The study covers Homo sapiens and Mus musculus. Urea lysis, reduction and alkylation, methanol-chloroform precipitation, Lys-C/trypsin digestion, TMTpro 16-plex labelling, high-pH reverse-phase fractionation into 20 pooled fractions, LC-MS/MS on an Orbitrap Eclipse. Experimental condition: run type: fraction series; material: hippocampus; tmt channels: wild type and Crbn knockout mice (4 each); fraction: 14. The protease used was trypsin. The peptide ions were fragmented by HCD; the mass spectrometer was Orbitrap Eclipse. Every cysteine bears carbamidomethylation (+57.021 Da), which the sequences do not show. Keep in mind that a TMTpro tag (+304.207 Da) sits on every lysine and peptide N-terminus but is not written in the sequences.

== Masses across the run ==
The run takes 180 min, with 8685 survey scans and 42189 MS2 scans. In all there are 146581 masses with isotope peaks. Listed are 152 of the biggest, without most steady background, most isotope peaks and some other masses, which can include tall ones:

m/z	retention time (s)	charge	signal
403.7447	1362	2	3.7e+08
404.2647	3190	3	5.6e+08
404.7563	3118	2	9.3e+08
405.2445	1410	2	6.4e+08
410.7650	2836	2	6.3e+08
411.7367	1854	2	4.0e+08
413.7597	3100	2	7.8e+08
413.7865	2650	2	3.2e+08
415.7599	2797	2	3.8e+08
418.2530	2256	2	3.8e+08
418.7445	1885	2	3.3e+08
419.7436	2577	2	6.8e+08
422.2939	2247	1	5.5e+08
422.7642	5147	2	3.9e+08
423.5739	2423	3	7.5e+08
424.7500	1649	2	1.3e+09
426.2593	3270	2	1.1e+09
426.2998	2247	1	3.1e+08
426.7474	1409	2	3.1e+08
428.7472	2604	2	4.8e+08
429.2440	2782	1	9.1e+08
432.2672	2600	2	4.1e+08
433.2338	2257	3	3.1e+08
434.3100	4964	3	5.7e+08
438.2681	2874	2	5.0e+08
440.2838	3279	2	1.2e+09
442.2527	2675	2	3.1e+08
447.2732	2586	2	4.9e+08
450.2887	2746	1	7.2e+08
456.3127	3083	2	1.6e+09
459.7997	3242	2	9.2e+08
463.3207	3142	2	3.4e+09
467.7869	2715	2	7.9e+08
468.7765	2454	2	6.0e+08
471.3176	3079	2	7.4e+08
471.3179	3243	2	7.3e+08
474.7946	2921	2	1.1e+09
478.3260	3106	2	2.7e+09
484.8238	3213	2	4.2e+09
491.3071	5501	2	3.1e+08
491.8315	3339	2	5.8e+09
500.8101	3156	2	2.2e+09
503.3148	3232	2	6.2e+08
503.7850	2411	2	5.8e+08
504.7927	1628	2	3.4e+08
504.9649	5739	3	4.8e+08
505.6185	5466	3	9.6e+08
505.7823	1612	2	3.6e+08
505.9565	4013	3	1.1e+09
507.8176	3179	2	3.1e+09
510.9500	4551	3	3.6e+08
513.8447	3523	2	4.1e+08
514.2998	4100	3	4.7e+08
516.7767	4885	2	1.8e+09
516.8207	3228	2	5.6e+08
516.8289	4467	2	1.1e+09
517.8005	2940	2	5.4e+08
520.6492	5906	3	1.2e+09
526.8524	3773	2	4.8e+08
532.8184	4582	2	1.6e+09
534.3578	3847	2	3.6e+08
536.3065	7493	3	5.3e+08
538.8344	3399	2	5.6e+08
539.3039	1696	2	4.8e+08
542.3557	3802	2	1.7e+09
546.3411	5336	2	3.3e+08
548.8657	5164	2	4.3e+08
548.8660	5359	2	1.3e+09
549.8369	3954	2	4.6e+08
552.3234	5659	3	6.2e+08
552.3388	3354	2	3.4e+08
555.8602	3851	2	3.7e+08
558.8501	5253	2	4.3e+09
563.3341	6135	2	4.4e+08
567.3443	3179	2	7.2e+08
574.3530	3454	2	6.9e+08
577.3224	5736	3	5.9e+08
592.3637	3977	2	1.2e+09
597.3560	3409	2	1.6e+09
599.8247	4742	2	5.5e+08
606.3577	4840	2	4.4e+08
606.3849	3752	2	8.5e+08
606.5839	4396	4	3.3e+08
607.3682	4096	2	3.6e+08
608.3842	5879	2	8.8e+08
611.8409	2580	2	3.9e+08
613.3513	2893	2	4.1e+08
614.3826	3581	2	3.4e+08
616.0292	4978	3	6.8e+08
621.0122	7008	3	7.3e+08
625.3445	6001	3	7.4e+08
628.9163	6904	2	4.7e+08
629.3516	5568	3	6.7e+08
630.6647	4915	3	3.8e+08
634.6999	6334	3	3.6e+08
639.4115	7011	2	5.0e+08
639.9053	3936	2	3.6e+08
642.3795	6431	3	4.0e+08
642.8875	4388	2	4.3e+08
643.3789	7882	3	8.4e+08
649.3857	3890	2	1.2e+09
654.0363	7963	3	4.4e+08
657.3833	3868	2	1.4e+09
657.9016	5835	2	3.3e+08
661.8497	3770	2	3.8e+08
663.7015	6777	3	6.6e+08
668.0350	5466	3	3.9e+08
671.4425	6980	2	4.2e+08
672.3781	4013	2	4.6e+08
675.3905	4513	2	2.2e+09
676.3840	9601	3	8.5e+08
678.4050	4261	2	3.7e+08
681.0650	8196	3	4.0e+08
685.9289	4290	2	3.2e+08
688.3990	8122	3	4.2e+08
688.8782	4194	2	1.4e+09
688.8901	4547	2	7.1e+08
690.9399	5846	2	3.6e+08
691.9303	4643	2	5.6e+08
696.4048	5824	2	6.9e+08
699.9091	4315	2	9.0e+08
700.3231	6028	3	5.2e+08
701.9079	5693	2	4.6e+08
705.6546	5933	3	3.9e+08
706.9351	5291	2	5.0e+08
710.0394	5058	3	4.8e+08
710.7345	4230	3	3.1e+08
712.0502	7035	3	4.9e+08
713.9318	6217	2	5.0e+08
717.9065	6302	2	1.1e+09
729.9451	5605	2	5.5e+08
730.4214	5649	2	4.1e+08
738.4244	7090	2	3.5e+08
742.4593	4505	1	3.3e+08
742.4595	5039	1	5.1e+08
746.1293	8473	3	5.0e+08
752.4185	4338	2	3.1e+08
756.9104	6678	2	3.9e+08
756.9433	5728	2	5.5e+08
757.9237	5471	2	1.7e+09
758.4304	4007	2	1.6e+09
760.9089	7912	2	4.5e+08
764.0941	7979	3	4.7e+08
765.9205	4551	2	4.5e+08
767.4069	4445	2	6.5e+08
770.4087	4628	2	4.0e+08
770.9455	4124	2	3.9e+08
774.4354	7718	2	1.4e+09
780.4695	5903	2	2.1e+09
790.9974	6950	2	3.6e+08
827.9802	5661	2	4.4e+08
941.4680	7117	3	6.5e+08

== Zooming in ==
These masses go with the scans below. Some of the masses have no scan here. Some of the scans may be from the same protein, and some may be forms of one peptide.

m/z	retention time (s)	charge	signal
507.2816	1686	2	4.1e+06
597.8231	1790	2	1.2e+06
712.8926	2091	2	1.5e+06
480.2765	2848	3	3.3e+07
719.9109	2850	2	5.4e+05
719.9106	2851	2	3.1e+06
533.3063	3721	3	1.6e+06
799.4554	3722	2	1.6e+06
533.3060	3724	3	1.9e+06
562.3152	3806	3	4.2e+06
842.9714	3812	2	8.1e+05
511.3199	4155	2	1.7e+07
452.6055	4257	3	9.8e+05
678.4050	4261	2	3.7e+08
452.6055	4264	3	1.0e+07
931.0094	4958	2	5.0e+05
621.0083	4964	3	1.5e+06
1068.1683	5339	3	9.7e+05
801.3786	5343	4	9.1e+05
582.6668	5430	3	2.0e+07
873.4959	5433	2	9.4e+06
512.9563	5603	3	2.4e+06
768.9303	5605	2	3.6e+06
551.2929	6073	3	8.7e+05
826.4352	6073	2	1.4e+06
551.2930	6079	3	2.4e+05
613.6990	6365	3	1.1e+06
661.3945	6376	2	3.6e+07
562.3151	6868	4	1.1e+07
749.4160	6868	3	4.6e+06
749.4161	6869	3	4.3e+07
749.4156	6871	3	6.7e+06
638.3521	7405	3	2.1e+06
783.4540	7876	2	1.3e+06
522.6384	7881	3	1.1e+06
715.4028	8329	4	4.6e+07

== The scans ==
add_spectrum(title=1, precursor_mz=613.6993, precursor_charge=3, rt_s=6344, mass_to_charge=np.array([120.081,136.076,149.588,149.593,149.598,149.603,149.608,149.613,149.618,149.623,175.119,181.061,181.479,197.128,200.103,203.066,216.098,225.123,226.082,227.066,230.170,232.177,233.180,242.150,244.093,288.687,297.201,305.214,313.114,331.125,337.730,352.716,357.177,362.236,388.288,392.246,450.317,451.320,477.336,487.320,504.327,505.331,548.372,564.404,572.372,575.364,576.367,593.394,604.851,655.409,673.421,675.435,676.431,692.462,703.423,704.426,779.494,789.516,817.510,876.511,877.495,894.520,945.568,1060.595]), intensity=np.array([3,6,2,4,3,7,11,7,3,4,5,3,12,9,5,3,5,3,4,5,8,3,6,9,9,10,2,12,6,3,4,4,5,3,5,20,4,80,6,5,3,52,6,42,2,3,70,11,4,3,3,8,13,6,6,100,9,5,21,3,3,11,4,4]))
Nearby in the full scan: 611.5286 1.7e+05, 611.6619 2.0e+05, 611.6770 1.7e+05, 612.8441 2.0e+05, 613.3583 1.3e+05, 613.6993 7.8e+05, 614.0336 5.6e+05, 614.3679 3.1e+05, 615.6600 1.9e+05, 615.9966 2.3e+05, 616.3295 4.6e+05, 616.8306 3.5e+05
ID: SLAQLQDSQLK [near certain, 99%]
Source protein: Golgin subfamily A member 4 (Golga4, Q91VW5)
Assigned peaks: y1 (451.320), y2 (564.404), y3 (692.462), y4 (779.494), y5 (894.520), b1 (392.246), b2 (505.331), b3 (576.367), b4 (704.426), b5 (817.510), b6 (945.568), b7 (1060.595), y3-NH3 (675.435), y5-H2O (876.511), y5-NH3 (877.495), b2-H2O (487.320), a2 (477.336), a3 (548.372), a4 (676.431), a5 (789.516), int. AQ (200.103), int. DS (203.066), int. SQ (216.098), int. QL (242.150), int. QD (244.093), int. QDS-H2O (313.114), int. QDS (331.125), int. LQD (357.177), whole tag (305.214)

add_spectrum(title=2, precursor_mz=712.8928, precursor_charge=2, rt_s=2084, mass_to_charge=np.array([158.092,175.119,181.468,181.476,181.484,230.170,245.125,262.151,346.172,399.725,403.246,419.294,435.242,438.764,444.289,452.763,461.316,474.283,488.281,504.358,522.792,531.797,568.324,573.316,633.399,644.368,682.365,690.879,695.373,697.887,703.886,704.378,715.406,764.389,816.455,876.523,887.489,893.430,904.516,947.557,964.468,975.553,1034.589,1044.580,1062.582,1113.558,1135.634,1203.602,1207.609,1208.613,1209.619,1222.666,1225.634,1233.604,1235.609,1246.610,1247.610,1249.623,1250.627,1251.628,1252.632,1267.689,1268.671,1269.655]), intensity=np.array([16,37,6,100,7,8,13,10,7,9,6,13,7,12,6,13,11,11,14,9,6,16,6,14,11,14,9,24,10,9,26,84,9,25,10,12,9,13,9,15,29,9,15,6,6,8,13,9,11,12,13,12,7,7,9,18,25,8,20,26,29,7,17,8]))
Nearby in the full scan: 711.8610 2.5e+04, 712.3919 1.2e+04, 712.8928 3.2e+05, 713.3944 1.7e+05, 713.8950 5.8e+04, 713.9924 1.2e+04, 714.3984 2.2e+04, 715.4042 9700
ID: RAEATAASTSR [near certain, 99%]
Source protein: Synaptosomal-associated protein 29 (Snap29, Q9ERB0)
Assigned peaks: y1 (175.119), y2 (262.151), y8 (764.389), y9 (893.430), y10 (964.468), b1 (461.316), b6 (904.516), b6++ (452.763), b7 (975.553), b7++ (488.281), b8 (1062.582), b8++ (531.797), y1-NH3 (158.092), y2-NH3 (245.125), y3-NH3 (346.172), b3-NH3 (644.368), b4-NH3 (715.406), b5-NH3 (816.455), b6-NH3 (887.489), b8-H2O (1044.580), b8-H2O++ (522.792), b9-H2O++ (573.316), a2 (504.358), a3 (633.399), a6 (876.523), a7 (947.557), a8 (1034.589), precursor-H2O++ (703.886), precursor-NH3++ (704.378)

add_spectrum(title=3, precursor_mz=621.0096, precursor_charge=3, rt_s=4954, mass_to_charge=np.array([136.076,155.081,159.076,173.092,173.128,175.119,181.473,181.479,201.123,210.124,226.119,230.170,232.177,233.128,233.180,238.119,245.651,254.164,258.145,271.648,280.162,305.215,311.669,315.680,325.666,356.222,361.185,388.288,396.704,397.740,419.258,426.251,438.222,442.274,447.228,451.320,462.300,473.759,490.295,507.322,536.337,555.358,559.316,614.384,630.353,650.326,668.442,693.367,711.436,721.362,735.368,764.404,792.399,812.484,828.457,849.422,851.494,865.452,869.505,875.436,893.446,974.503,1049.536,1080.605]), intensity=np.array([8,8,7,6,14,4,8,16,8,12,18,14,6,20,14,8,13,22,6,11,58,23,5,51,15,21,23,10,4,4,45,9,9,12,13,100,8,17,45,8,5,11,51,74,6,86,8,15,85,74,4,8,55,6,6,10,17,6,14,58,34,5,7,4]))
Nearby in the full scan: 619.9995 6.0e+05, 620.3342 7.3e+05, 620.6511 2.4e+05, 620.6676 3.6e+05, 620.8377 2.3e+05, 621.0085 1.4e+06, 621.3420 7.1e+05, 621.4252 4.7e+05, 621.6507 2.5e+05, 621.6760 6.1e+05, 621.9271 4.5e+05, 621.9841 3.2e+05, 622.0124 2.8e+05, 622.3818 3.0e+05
ID: NACAATVGTPYK [near certain, 99%]
Source protein: Golgin subfamily A member 4 (Golga4, Q91VW5)
Assigned peaks: y1 (451.320), y2 (614.384), y3 (711.436), y3++ (356.222), y4 (812.484), y5 (869.505), b1 (419.258), b2 (490.295), b3 (650.326), b4 (721.362), b5 (792.399), b6 (893.446), b8 (1049.536), y4-H2O++ (397.740), y5-H2O (851.494), y5-H2O++ (426.251), b6-H2O (875.436), b7-H2O (974.503), a2 (462.300), a4 (693.367), a5 (764.404), a6 (865.452), int. AT-H2O (155.081), int. GT (159.076), int. AT (173.092), int. TV-CO (173.128), int. TV (201.123), int. TVG (258.145), Imm-Y (136.076), whole tag (305.215)

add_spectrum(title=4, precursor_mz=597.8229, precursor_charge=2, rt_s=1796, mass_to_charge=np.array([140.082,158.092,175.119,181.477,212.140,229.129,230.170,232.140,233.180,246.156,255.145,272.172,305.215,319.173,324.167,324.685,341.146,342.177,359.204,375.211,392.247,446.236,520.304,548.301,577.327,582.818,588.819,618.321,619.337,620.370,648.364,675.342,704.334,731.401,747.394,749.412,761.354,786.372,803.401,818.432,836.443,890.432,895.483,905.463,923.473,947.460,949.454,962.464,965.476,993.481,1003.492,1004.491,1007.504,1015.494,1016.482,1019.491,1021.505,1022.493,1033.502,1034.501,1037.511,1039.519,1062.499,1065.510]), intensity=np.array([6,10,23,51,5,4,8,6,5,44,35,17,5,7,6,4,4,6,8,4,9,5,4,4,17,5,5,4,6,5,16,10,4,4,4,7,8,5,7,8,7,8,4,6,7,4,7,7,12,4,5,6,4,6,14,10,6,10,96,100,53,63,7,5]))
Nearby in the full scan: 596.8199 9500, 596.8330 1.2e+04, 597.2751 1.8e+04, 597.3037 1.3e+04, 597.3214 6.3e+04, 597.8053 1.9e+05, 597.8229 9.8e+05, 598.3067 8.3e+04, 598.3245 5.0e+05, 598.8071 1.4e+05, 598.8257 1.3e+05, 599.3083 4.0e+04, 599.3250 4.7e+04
ID: SQGATSSPR [near certain, 99%]
Source protein: Zinc finger protein 414 (Znf414, Q9DCK4)
Assigned peaks: y1 (175.119), y2 (272.172), y3 (359.204), y4 (446.236), y6 (618.321), y7 (675.342), y8 (803.401), b1 (392.247), b2 (520.304), b3 (577.327), b4 (648.364), b5 (749.412), b6 (836.443), b7 (923.473), y1-NH3 (158.092), y2-NH3 (255.145), y3-NH3 (342.177), y8-NH3 (786.372), b5-H2O (731.401), b6-H2O (818.432), b7-H2O (905.463), a4 (620.370), a7 (895.483), precursor-H2O++ (588.819), whole tag (305.215)

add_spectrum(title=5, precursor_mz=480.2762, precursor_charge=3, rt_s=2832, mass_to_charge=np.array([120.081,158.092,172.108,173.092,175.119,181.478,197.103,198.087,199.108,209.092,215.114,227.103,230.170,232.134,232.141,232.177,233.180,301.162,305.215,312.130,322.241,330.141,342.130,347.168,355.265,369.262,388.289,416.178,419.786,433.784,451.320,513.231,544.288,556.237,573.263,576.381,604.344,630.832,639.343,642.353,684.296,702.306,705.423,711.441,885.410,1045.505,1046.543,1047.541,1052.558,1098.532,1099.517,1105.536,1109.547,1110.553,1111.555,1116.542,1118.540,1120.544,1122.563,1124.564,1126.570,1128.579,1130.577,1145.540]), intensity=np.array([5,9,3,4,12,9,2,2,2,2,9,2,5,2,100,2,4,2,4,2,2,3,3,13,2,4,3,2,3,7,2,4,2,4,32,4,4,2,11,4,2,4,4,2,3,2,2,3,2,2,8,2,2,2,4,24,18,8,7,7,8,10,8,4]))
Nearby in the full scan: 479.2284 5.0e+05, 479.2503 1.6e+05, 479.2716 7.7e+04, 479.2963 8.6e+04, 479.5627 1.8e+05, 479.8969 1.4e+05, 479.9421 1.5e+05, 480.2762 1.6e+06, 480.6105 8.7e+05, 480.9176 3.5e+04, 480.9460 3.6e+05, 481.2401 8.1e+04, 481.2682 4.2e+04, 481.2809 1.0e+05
ID: KEPEDGR [near certain, 99%]
Source protein: Bleomycin hydrolase (Blmh, Q8R016)
Assigned peaks: y1 (175.119), y2 (232.141), y3 (347.168), y5 (573.263), y6 (702.306), b1++ (369.262), b2++ (433.784), b5++ (604.344), y1-NH3 (158.092), y2-NH3 (215.114), y3-NH3 (330.141), y5-NH3 (556.237), y6-H2O (684.296), int. EP-CO (199.108), int. EP-H2O (209.092), int. EP (227.103), int. PED (342.130), whole tag (305.215)

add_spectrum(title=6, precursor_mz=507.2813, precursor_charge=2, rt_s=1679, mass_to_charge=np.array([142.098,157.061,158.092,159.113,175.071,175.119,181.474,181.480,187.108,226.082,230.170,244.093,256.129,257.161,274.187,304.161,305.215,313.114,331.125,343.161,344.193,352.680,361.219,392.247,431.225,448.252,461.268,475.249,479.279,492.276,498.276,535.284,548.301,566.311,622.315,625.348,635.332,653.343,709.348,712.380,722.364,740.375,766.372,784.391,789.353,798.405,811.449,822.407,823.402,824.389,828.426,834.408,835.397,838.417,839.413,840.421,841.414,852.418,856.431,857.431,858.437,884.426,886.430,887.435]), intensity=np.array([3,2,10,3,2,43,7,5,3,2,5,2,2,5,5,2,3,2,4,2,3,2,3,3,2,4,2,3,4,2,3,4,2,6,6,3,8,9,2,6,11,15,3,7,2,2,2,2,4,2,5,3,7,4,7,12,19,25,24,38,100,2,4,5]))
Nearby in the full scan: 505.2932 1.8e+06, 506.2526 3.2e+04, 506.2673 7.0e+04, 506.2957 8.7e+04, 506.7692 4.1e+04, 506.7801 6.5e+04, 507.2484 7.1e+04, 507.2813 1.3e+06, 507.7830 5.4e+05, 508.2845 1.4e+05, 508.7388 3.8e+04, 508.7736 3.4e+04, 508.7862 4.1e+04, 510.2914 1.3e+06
ID: SSSSSVR [near certain, 99%]
Source protein: Isoform 12 of Sorbin and SH3 domain-containing protein 1 (SORBS1, Q9BX66-12, Homo sapiens) (or a close relative)
Assigned peaks: y1 (175.119), y2 (274.187), y3 (361.219), y4 (448.252), y5 (535.284), y6 (622.315), b1 (392.247), b2 (479.279), b3 (566.311), b4 (653.343), b5 (740.375), y1-NH3 (158.092), y2-NH3 (257.161), y3-NH3 (344.193), y4-NH3 (431.225), b2-H2O (461.268), b3-H2O (548.301), b4-H2O (635.332), b5-H2O (722.364), a4 (625.348), a5 (712.380), precursor-H2O++ (498.276), whole tag (305.215)

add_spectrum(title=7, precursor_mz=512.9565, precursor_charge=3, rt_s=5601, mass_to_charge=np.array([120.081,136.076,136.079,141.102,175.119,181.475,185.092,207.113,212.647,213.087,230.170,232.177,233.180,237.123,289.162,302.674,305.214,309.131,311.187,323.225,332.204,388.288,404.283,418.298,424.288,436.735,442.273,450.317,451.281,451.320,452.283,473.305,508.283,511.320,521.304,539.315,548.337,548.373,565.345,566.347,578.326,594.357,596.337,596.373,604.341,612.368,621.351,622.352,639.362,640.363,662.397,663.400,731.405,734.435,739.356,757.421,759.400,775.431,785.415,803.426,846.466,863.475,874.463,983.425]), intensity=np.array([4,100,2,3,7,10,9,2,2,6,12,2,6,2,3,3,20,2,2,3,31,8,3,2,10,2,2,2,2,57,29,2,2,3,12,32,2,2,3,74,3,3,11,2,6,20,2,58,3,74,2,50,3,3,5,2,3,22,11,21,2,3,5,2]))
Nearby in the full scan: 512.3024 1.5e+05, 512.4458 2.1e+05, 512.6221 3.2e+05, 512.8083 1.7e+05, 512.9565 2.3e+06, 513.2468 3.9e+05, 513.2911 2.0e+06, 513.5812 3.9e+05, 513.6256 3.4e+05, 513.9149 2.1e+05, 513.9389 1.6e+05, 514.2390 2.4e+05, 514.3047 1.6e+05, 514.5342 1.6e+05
ID: FSTYAPDK [near certain, 99%]
Source protein: Zinc finger CCCH domain-containing protein 15 (Zc3h15, Q3TIV5)
Assigned peaks: y1 (451.320), y2 (566.347), y3 (663.400), y3++ (332.204), y4 (734.435), b1 (452.283), b2 (539.315), b3 (640.363), b4 (803.426), b5 (874.463), y2-H2O (548.337), b2-H2O (521.304), b3-H2O (622.352), b4-H2O (785.415), a1 (424.288), a2 (511.320), a3 (612.368), a4 (775.431), a5 (846.466), int. PD-CO (185.092), int. PD (213.087), Imm-F (120.081), Imm-Y (136.076), whole tag (305.214)

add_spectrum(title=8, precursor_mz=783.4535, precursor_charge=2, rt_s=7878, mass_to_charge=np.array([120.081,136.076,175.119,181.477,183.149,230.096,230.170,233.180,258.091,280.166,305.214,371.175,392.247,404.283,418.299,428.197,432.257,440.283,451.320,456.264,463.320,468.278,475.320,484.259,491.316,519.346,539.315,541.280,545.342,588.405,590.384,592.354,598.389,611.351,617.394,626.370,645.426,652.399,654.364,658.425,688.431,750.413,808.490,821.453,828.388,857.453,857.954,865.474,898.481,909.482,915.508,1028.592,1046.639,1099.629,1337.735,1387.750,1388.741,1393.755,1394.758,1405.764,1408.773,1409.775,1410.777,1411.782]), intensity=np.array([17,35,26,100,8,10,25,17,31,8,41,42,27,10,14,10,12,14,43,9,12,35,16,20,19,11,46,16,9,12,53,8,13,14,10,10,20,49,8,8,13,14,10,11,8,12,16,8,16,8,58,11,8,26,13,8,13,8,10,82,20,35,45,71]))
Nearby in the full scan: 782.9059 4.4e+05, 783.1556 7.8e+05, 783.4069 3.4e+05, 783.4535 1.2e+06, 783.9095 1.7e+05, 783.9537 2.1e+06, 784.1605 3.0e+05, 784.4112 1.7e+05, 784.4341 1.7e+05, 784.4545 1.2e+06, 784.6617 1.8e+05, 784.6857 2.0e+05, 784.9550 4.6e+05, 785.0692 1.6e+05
ID: SVVCAFFK [very likely, 90%]
Source protein: Zinc finger CCCH domain-containing protein 15 (Zc3h15, Q3TIV5)
Assigned peaks: y1 (451.320), y2 (598.389), b1 (392.247), b2 (491.316), b3 (590.384), b4 (750.413), b5 (821.453), a2 (463.320), Imm-F (120.081), whole tag (305.214)

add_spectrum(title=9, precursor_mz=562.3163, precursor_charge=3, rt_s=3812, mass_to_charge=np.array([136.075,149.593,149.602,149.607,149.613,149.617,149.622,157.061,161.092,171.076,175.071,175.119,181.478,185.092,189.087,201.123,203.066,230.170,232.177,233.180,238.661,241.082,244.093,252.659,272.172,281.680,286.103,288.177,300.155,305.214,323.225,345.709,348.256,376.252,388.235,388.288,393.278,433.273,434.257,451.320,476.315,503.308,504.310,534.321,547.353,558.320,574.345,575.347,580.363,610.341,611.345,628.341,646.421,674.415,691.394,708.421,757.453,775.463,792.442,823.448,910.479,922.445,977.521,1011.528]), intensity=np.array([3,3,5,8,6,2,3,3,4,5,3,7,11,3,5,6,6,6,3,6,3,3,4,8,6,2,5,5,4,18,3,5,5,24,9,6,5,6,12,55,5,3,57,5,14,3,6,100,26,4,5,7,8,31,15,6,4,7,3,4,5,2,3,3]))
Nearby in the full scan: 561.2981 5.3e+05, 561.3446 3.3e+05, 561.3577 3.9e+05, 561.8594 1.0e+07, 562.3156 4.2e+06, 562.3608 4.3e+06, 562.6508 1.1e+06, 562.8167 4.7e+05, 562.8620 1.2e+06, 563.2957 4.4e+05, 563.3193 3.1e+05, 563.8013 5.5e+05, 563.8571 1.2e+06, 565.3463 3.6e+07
ID: AQAVTSDQEK [near certain, 99%]
Source protein: Protein RIC-3 (Ric3, Q8BPM6)
Assigned peaks: y1 (451.320), y2 (580.363), y3 (708.421), y4 (823.448), y5 (910.479), y6 (1011.528), b1 (376.252), b2 (504.310), b3 (575.347), b4 (674.415), b5 (775.463), b7 (977.521), y2-H2O++ (281.680), y3-NH3 (691.394), y3-H2O++ (345.709), b3-NH3 (558.320), b5-H2O (757.453), a1 (348.256), a2 (476.315), a3 (547.353), a4 (646.421), int. TS-CO (161.092), int. TS-H2O (171.076), int. SD-CO (175.071), int. TS (189.087), int. VT (201.123), int. SD (203.066), int. DQ (244.093), whole tag (305.214)

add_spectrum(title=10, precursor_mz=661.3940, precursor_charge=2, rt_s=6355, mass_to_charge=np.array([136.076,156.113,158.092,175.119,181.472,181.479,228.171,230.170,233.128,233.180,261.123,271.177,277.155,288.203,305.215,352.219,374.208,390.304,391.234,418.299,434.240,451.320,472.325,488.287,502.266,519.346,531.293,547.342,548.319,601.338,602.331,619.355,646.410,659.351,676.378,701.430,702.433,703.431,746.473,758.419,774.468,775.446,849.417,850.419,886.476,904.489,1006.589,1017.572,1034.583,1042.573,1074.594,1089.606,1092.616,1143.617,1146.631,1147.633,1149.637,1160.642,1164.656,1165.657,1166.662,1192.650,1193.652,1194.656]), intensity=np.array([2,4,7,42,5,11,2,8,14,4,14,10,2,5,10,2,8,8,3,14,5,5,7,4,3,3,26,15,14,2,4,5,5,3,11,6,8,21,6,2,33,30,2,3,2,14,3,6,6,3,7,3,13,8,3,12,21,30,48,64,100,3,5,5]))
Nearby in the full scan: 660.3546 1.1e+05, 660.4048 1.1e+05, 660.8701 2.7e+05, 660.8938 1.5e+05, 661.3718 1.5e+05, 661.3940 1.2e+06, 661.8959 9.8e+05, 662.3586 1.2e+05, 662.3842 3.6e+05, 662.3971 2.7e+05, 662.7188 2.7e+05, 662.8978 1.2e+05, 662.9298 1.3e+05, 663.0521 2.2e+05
ID: LEVGAPYLR [near certain, 99%]
Source protein: Protocadherin 1 (Pcdh1, Q8CFX3)
Assigned peaks: y1 (175.119), y2 (288.203), y4 (548.319), y5 (619.355), y6 (676.378), y7 (775.446), y8 (904.489), b1 (418.299), b2 (547.342), b3 (646.410), b4 (703.431), b5 (774.468), b7 (1034.583), y1-NH3 (158.092), y2-NH3 (271.177), y3-NH3 (434.240), y4-NH3 (531.293), y5-NH3 (602.331), y6-NH3 (659.351), y7-NH3 (758.419), y8-H2O (886.476), a1 (390.304), a2 (519.346), a5 (746.473), a7 (1006.589), int. PYL (374.208), Imm-Y (136.076), whole tag (305.215)

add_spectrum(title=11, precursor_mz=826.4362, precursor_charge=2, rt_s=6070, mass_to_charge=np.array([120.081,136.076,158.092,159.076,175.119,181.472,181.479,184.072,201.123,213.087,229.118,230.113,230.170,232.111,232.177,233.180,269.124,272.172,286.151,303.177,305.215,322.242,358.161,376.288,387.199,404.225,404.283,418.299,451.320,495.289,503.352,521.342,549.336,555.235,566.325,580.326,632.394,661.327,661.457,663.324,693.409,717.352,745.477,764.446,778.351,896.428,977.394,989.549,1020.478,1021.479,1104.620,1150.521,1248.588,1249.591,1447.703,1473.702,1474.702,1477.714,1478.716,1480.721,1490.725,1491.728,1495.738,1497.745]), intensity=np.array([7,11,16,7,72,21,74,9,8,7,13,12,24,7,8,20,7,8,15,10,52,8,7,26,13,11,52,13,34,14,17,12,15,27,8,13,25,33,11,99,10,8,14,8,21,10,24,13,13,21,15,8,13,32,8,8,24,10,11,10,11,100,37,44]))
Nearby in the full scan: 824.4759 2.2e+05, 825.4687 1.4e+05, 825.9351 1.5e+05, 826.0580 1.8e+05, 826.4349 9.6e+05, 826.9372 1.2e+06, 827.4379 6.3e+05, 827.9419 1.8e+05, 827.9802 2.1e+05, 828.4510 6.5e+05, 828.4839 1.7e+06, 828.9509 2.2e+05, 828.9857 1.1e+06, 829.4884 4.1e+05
ID: VVELEDCVTQR [near certain, 99%]
Source protein: Golgin subfamily A member 4 (Golga4, Q91VW5)
Assigned peaks: y1 (175.119), y2 (303.177), y3 (404.225), y5 (663.324), y6 (778.351), y8 (1020.478), y10 (1248.588), b1 (404.283), b2 (503.352), b3 (632.394), b4 (745.477), b6 (989.549), y1-NH3 (158.092), y2-NH3 (286.151), y3-NH3 (387.199), a1 (376.288), int. LED (358.161), whole tag (305.215)

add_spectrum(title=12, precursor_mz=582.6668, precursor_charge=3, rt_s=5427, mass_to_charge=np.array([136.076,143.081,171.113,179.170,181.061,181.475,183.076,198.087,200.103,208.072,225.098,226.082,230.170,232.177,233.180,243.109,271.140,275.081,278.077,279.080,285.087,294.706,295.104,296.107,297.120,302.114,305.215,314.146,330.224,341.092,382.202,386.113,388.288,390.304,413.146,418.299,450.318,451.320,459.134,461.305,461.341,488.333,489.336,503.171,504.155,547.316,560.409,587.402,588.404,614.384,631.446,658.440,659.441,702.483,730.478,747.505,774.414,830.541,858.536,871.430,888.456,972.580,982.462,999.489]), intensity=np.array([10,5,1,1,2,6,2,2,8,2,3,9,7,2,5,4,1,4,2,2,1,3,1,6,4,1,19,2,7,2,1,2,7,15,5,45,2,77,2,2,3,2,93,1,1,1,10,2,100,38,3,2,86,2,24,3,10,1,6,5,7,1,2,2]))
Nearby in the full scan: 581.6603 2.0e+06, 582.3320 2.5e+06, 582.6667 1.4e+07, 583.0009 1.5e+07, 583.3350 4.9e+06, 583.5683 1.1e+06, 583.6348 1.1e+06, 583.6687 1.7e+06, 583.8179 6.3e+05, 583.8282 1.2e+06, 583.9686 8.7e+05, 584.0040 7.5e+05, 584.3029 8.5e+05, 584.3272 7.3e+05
ID: IAVAAQNCYK [near certain, 99%]
Source protein: Triosephosphate isomerase (Tpi1, P17751)
Assigned peaks: y1 (451.320), y2 (614.384), y3 (774.414), y4 (888.456), b1 (418.299), b2 (489.336), b3 (588.404), b4 (659.441), b5 (730.478), b6 (858.536), b7 (972.580), y4-NH3 (871.430), y5-NH3 (999.489), a1 (390.304), a2 (461.341), a3 (560.409), a4 (631.446), a5 (702.483), a6 (830.541), int. AA (143.081), int. AV (171.113), int. AQ (200.103), int. QN (243.109), int. AAQ (271.140), int. NC (275.081), int. AQN (314.146), Imm-Y (136.076), whole tag (305.215)

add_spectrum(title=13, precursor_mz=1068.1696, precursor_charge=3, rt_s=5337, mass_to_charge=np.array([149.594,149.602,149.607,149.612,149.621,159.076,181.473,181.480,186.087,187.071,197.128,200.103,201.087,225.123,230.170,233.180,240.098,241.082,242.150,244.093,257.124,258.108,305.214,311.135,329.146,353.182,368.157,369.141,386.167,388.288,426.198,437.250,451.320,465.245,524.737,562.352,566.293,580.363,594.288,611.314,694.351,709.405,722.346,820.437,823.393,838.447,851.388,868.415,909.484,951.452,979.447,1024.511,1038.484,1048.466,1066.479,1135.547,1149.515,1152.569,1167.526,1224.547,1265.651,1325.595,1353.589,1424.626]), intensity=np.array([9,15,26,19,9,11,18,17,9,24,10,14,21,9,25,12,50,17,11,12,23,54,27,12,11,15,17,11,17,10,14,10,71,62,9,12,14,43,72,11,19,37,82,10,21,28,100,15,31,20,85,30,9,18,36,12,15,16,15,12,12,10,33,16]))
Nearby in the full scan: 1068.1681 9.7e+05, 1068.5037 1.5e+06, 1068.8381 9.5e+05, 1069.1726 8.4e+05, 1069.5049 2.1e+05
ID: CEQEQSTGEAQGAEQLQDAEEEK [near certain, 99%]
Source protein: Thioredoxin-related transmembrane protein 4 (Tmx4, Q8C0L0)
Assigned peaks: y1 (451.320), y2 (580.363), y3 (709.405), y4 (838.447), y5 (909.484), y6 (1024.511), y7 (1152.569), y8 (1265.651), b1 (465.245), b2 (594.288), b3 (722.346), b4 (851.388), b5 (979.447), b6 (1066.479), b7 (1167.526), b8 (1224.547), b9 (1353.589), b10 (1424.626), y2-H2O (562.352), y4-H2O (820.437), y7-NH3 (1135.547), b6-H2O (1048.466), b7-H2O (1149.515), a1 (437.250), a2 (566.293), a3 (694.351), a4 (823.393), a5 (951.452), a6 (1038.484), a9 (1325.595), int. TG (159.076), int. QG (186.087), int. GE (187.071), int. AQ (200.103), int. EA (201.087), int. EQ-H2O (240.098), int. QL (242.150), int. QD (244.093), int. AQG (257.124), int. EQ (258.108), int. EAQ-H2O (311.135), int. EAQ (329.146), int. QEQ-H2O (368.157), int. QEQ (386.167), whole tag (305.214)

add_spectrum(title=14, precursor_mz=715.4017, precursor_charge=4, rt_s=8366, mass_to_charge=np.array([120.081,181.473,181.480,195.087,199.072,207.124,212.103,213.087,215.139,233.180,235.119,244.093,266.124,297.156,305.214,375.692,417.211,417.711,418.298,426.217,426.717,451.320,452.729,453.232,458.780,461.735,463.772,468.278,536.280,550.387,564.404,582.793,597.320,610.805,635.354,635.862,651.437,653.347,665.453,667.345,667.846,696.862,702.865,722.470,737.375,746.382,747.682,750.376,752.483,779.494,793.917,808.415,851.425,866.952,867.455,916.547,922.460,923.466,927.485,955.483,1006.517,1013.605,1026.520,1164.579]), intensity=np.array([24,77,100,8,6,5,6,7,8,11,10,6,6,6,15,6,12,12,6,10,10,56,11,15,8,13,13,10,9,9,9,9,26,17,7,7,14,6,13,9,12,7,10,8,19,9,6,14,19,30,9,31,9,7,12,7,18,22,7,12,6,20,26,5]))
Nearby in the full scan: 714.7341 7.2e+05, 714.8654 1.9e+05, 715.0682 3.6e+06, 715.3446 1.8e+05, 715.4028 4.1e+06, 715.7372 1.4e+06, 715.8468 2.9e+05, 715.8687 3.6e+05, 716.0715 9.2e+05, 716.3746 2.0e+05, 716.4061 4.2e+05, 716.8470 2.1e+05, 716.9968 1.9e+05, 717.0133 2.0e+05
ID: YEPNFAHGLASLQIPHGATVK [near certain, 99%]
Source protein: Phagosome assembly factor 1 (Phaf1, Q922R1)
Assigned peaks: y1 (451.320), y2 (550.387), y3 (651.437), y4 (722.470), y5 (779.494), y6 (916.547), y6++ (458.780), y7 (1013.605), b1 (468.278), b2 (597.320), b4 (808.415), b5 (955.483), b6 (1026.520), b8++ (610.805), b9++ (667.345), b10++ (702.865), b11++ (746.382), b13++ (866.952), b11-H2O++ (737.375), b12-H2O++ (793.917), a5 (927.485), int. AHG (266.124), Imm-F (120.081), whole tag (305.214), b9++ isotope (667.846), b13++ isotope (867.455)
Likely interfering peptide: ACVDTALENLSTLK, charge 3, m/z 715.07; its peaks: b2 (536.280), y2 (564.404), b3 (635.354), y3 (665.453), b4 (750.376), y4 (752.483), b5 (851.425), b6 (922.460)

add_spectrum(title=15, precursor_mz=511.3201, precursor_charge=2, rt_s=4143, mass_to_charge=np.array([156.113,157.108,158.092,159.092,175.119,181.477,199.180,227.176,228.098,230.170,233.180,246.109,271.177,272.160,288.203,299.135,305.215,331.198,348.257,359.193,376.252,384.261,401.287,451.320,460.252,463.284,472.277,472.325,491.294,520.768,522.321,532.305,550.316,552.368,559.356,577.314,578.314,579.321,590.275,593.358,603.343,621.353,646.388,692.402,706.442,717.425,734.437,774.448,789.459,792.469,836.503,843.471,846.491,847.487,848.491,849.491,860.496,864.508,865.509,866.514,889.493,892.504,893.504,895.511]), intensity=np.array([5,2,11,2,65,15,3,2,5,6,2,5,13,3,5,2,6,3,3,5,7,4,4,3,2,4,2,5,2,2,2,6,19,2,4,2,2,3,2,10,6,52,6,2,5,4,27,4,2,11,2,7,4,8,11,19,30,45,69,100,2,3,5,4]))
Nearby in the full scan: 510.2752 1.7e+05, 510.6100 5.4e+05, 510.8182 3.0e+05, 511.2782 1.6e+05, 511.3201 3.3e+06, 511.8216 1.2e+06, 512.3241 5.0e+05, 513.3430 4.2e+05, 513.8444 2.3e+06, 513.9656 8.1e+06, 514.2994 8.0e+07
ID: ASSALLR [very likely, 95%]
Source protein: Protocadherin 1 (Pcdh1, Q8CFX3)
Assigned peaks: y1 (175.119), y2 (288.203), y3 (401.287), y4 (472.325), y5 (559.356), y6 (646.388), b1 (376.252), b2 (463.284), b3 (550.316), b4 (621.353), b5 (734.437), y1-H2O (157.108), y1-NH3 (158.092), y2-NH3 (271.177), y3-NH3 (384.261), b3-H2O (532.305), b4-H2O (603.343), a1 (348.257), a3 (522.321), a4 (593.358), a5 (706.442), int. SSA-H2O (228.098), int. SSA (246.109), int. SAL (272.160), int. SSAL (359.193), whole tag (305.215)

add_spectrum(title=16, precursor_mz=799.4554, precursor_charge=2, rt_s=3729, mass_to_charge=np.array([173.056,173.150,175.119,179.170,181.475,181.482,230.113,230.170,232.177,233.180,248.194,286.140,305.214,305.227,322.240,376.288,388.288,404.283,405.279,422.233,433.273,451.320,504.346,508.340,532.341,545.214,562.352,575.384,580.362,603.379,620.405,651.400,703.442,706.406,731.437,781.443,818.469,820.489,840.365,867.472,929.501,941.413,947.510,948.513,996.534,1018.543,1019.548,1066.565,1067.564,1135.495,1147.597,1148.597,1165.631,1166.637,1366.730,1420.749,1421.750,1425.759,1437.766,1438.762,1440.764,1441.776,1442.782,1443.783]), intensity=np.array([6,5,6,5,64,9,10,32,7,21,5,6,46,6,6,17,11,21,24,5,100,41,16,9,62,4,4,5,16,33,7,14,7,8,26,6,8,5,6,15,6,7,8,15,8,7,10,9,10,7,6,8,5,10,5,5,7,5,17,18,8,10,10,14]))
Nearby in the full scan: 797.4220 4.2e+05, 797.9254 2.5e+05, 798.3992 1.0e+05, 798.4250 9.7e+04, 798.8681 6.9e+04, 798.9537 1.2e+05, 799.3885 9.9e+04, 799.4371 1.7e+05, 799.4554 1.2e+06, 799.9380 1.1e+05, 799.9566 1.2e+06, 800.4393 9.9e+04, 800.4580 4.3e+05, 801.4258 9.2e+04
ID: QVAQSEAEK [near certain, 99%]
Source protein: Zinc finger CCCH domain-containing protein 15 (Zc3h15, Q3TIV5)
Assigned peaks: y1 (451.320), y2 (580.362), y3 (651.400), y5 (867.472), y7 (1066.565), y8 (1165.631), b1 (433.273), b2 (532.341), b3 (603.379), b4 (731.437), b5 (818.469), b6 (947.510), b7 (1018.543), b8 (1147.597), y2-H2O (562.352), b6-H2O (929.501), a1 (405.279), a2 (504.346), a3 (575.384), a4 (703.442), whole tag (305.214), y7 isotope (1067.564)

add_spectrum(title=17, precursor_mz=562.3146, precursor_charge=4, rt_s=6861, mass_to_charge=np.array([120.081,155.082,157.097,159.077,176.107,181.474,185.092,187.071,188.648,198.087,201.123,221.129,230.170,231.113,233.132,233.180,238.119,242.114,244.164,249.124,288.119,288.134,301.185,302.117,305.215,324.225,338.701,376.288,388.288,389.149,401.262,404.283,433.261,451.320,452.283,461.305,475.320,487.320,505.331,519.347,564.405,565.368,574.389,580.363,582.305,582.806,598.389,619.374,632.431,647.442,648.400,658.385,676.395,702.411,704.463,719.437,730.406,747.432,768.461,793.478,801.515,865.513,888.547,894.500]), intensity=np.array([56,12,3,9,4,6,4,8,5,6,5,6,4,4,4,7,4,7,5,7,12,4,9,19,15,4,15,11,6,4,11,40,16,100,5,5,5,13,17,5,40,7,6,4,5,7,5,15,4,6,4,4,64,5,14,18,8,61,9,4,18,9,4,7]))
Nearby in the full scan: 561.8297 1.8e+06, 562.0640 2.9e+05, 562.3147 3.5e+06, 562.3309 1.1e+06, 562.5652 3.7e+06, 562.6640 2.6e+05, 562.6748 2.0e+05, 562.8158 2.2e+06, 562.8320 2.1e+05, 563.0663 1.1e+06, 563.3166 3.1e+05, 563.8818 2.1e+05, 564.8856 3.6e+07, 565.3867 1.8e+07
ID: VTNGAFTGEISPGM(ox)IK [near certain, 99%]
Source protein: Triosephosphate isomerase (Tpi1, P17751)
Assigned peaks: y1 (451.320), y2 (564.405), y4 (768.461), y5 (865.513), y5++ (433.261), b1 (404.283), b2 (505.331), b3 (619.374), b4 (676.395), b5 (747.432), b6 (894.500), y3-CH4SO (647.442), y4-CH4SO (704.463), y5-CH4SO (801.515), y5-CH4SO++ (401.262), y6-CH4SO (888.547), b2-H2O (487.320), b4-H2O (658.385), b5-NH3 (730.406), a1 (376.288), a4 (648.400), a5 (719.437), int. PG (155.082), int. SP-CO (157.097), int. TG (159.077), int. SP (185.092), int. GE (187.071), int. IS (201.123), int. FT-CO (221.129), int. FT-H2O (231.113), int. SPG (242.114), int. FT (249.124), int. TGE (288.119), int. PGM(ox) (302.117), int. SPGM(ox) (389.149), Imm-F (120.081), whole tag (305.215)

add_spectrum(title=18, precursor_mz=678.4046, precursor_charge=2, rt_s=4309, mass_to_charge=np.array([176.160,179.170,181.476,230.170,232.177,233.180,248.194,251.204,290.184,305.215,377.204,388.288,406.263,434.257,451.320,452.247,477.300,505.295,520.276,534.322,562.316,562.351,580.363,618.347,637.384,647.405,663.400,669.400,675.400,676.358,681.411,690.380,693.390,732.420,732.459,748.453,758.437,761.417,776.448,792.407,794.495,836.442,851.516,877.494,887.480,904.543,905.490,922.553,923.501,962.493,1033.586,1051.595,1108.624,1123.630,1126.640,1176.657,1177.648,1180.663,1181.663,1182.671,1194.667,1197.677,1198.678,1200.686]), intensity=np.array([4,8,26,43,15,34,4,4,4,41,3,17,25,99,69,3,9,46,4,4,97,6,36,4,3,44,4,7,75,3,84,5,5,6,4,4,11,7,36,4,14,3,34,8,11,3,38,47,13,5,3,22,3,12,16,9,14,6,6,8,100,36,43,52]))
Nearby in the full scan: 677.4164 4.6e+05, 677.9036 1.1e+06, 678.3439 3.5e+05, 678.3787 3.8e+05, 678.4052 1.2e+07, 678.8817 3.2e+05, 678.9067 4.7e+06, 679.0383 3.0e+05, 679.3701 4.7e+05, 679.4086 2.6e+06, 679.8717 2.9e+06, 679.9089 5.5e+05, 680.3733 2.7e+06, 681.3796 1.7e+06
ID: EAGITEK [near certain, 99%]
Source protein: Triosephosphate isomerase (Tpi1, P17751)
Assigned peaks: y1 (451.320), y2 (580.363), y3 (681.411), y4 (794.495), y5 (851.516), y6 (922.553), b1 (434.257), b2 (505.295), b3 (562.316), b4 (675.400), b5 (776.448), b6 (905.490), y2-H2O (562.351), y3-H2O (663.400), y6-H2O (904.543), b5-H2O (758.437), b6-H2O (887.480), a1 (406.263), a2 (477.300), a3 (534.322), a4 (647.405), a5 (748.453), a6 (877.494), precursor-H2O++ (669.400), whole tag (305.215)

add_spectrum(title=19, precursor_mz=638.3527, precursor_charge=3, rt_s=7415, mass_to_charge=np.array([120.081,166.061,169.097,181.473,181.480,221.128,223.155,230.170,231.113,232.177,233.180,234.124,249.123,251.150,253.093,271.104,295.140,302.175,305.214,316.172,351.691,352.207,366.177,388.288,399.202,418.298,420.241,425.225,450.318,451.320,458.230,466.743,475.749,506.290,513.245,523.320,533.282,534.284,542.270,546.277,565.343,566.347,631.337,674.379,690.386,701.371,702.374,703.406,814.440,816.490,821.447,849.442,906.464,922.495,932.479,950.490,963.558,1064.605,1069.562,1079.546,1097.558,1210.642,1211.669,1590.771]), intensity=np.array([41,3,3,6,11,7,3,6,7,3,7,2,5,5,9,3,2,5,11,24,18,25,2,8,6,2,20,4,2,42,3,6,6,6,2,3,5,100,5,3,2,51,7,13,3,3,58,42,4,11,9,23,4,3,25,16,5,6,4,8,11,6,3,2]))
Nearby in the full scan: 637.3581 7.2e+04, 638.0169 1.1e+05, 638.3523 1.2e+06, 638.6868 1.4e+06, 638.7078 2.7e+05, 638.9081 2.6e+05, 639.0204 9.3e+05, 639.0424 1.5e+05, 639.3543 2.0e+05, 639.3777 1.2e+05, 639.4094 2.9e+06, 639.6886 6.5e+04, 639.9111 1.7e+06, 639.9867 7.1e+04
ID: DNPAFTFLHDK [near certain, 99%]
Source protein: SURP and G-patch domain-containing protein 1 (Sugp1, Q8CH02)
Assigned peaks: y1 (451.320), y2 (566.347), y3 (703.406), y3++ (352.207), y4 (816.490), y5 (963.558), y6 (1064.605), y7 (1211.669), y9++ (690.386), b1 (420.241), b2 (534.284), b3 (631.337), b4 (702.374), b5 (849.442), b6 (950.490), b7 (1097.558), b8 (1210.642), b6-H2O (932.479), b7-H2O (1079.546), a2 (506.290), a4 (674.379), a5 (821.447), a6 (922.495), a7 (1069.562), int. PA (169.097), int. FT-CO (221.128), int. LH-CO (223.155), int. FT-H2O (231.113), int. FT (249.123), int. LH (251.150), int. HD (253.093), int. LHD (366.177), int. FLHD (513.245), Imm-F (120.081), whole tag (305.214)

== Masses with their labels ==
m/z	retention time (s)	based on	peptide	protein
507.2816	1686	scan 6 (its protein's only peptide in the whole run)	SSSSSVR	SORBS1 (or a close relative) (rests on one peptide)
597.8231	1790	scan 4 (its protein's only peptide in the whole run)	SQGATSSPR	Znf414 (rests on one peptide)
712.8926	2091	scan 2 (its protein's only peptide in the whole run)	RAEATAASTSR	Snap29 (rests on one peptide)
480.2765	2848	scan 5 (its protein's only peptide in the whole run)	KEPEDGR	Blmh (rests on one peptide)
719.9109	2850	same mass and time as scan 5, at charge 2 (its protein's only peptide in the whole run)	KEPEDGR	Blmh (rests on one peptide)
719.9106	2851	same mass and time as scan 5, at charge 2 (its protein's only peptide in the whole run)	KEPEDGR	Blmh (rests on one peptide)
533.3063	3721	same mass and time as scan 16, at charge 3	QVAQSEAEK	Zc3h15
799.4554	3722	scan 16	QVAQSEAEK	Zc3h15
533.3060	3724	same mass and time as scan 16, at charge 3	QVAQSEAEK	Zc3h15
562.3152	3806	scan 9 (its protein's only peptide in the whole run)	AQAVTSDQEK	Ric3 (rests on one peptide)
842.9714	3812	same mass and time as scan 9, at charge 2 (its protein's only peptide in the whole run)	AQAVTSDQEK	Ric3 (rests on one peptide)
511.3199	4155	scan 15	ASSALLR	Pcdh1
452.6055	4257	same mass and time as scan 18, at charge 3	EAGITEK	Tpi1
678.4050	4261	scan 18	EAGITEK	Tpi1
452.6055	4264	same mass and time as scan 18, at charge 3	EAGITEK	Tpi1
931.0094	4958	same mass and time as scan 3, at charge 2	NACAATVGTPYK	Golga4
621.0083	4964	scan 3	NACAATVGTPYK	Golga4
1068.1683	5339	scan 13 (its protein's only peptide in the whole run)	CEQEQSTGEAQGAEQLQDAEEEK	Tmx4 (rests on one peptide)
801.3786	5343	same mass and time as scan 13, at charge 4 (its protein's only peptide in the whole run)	CEQEQSTGEAQGAEQLQDAEEEK	Tmx4 (rests on one peptide)
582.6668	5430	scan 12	IAVAAQNCYK	Tpi1
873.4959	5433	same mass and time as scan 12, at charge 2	IAVAAQNCYK	Tpi1
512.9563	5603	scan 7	FSTYAPDK	Zc3h15
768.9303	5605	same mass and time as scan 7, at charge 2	FSTYAPDK	Zc3h15
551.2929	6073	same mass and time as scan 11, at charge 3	VVELEDCVTQR	Golga4
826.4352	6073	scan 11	VVELEDCVTQR	Golga4
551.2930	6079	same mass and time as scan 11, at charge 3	VVELEDCVTQR	Golga4
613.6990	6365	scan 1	SLAQLQDSQLK	Golga4
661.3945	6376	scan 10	LEVGAPYLR	Pcdh1
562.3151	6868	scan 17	VTNGAFTGEISPGM(ox)IK	Tpi1
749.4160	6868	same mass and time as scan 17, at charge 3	VTNGAFTGEISPGM(ox)IK	Tpi1
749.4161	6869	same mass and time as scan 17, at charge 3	VTNGAFTGEISPGM(ox)IK	Tpi1
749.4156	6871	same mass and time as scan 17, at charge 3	VTNGAFTGEISPGM(ox)IK	Tpi1
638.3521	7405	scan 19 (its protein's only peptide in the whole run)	DNPAFTFLHDK	Sugp1 (rests on one peptide)
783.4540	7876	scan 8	SVVCAFFK	Zc3h15
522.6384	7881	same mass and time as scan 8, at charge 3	SVVCAFFK	Zc3h15
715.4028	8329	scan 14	YEPNFAHGLASLQIPHGATVK	Phaf1

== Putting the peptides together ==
- Scans 1, 3 and 11: 3 peptides of Golgin subfamily A member 4 (Golga4, Q91VW5). These scans cover residues 899-909, 1542-1552 and 2156-2167 of its 2238 residues.
- Scans 7, 8 and 16: 3 peptides of Zinc finger CCCH domain-containing protein 15 (Zc3h15, Q3TIV5). These scans cover residues 59-67, 102-109 and 355-362 of its 426 residues.
- Scans 10 and 15: 2 peptides of Protocadherin 1 (Pcdh1, Q8CFX3). These scans cover residues 70-78 and 239-245 of its 1038 residues.
- Scans 12, 17 and 18: 3 peptides of Triosephosphate isomerase (Tpi1, P17751). These scans cover residues 60-85 and 136-142 of its 249 residues.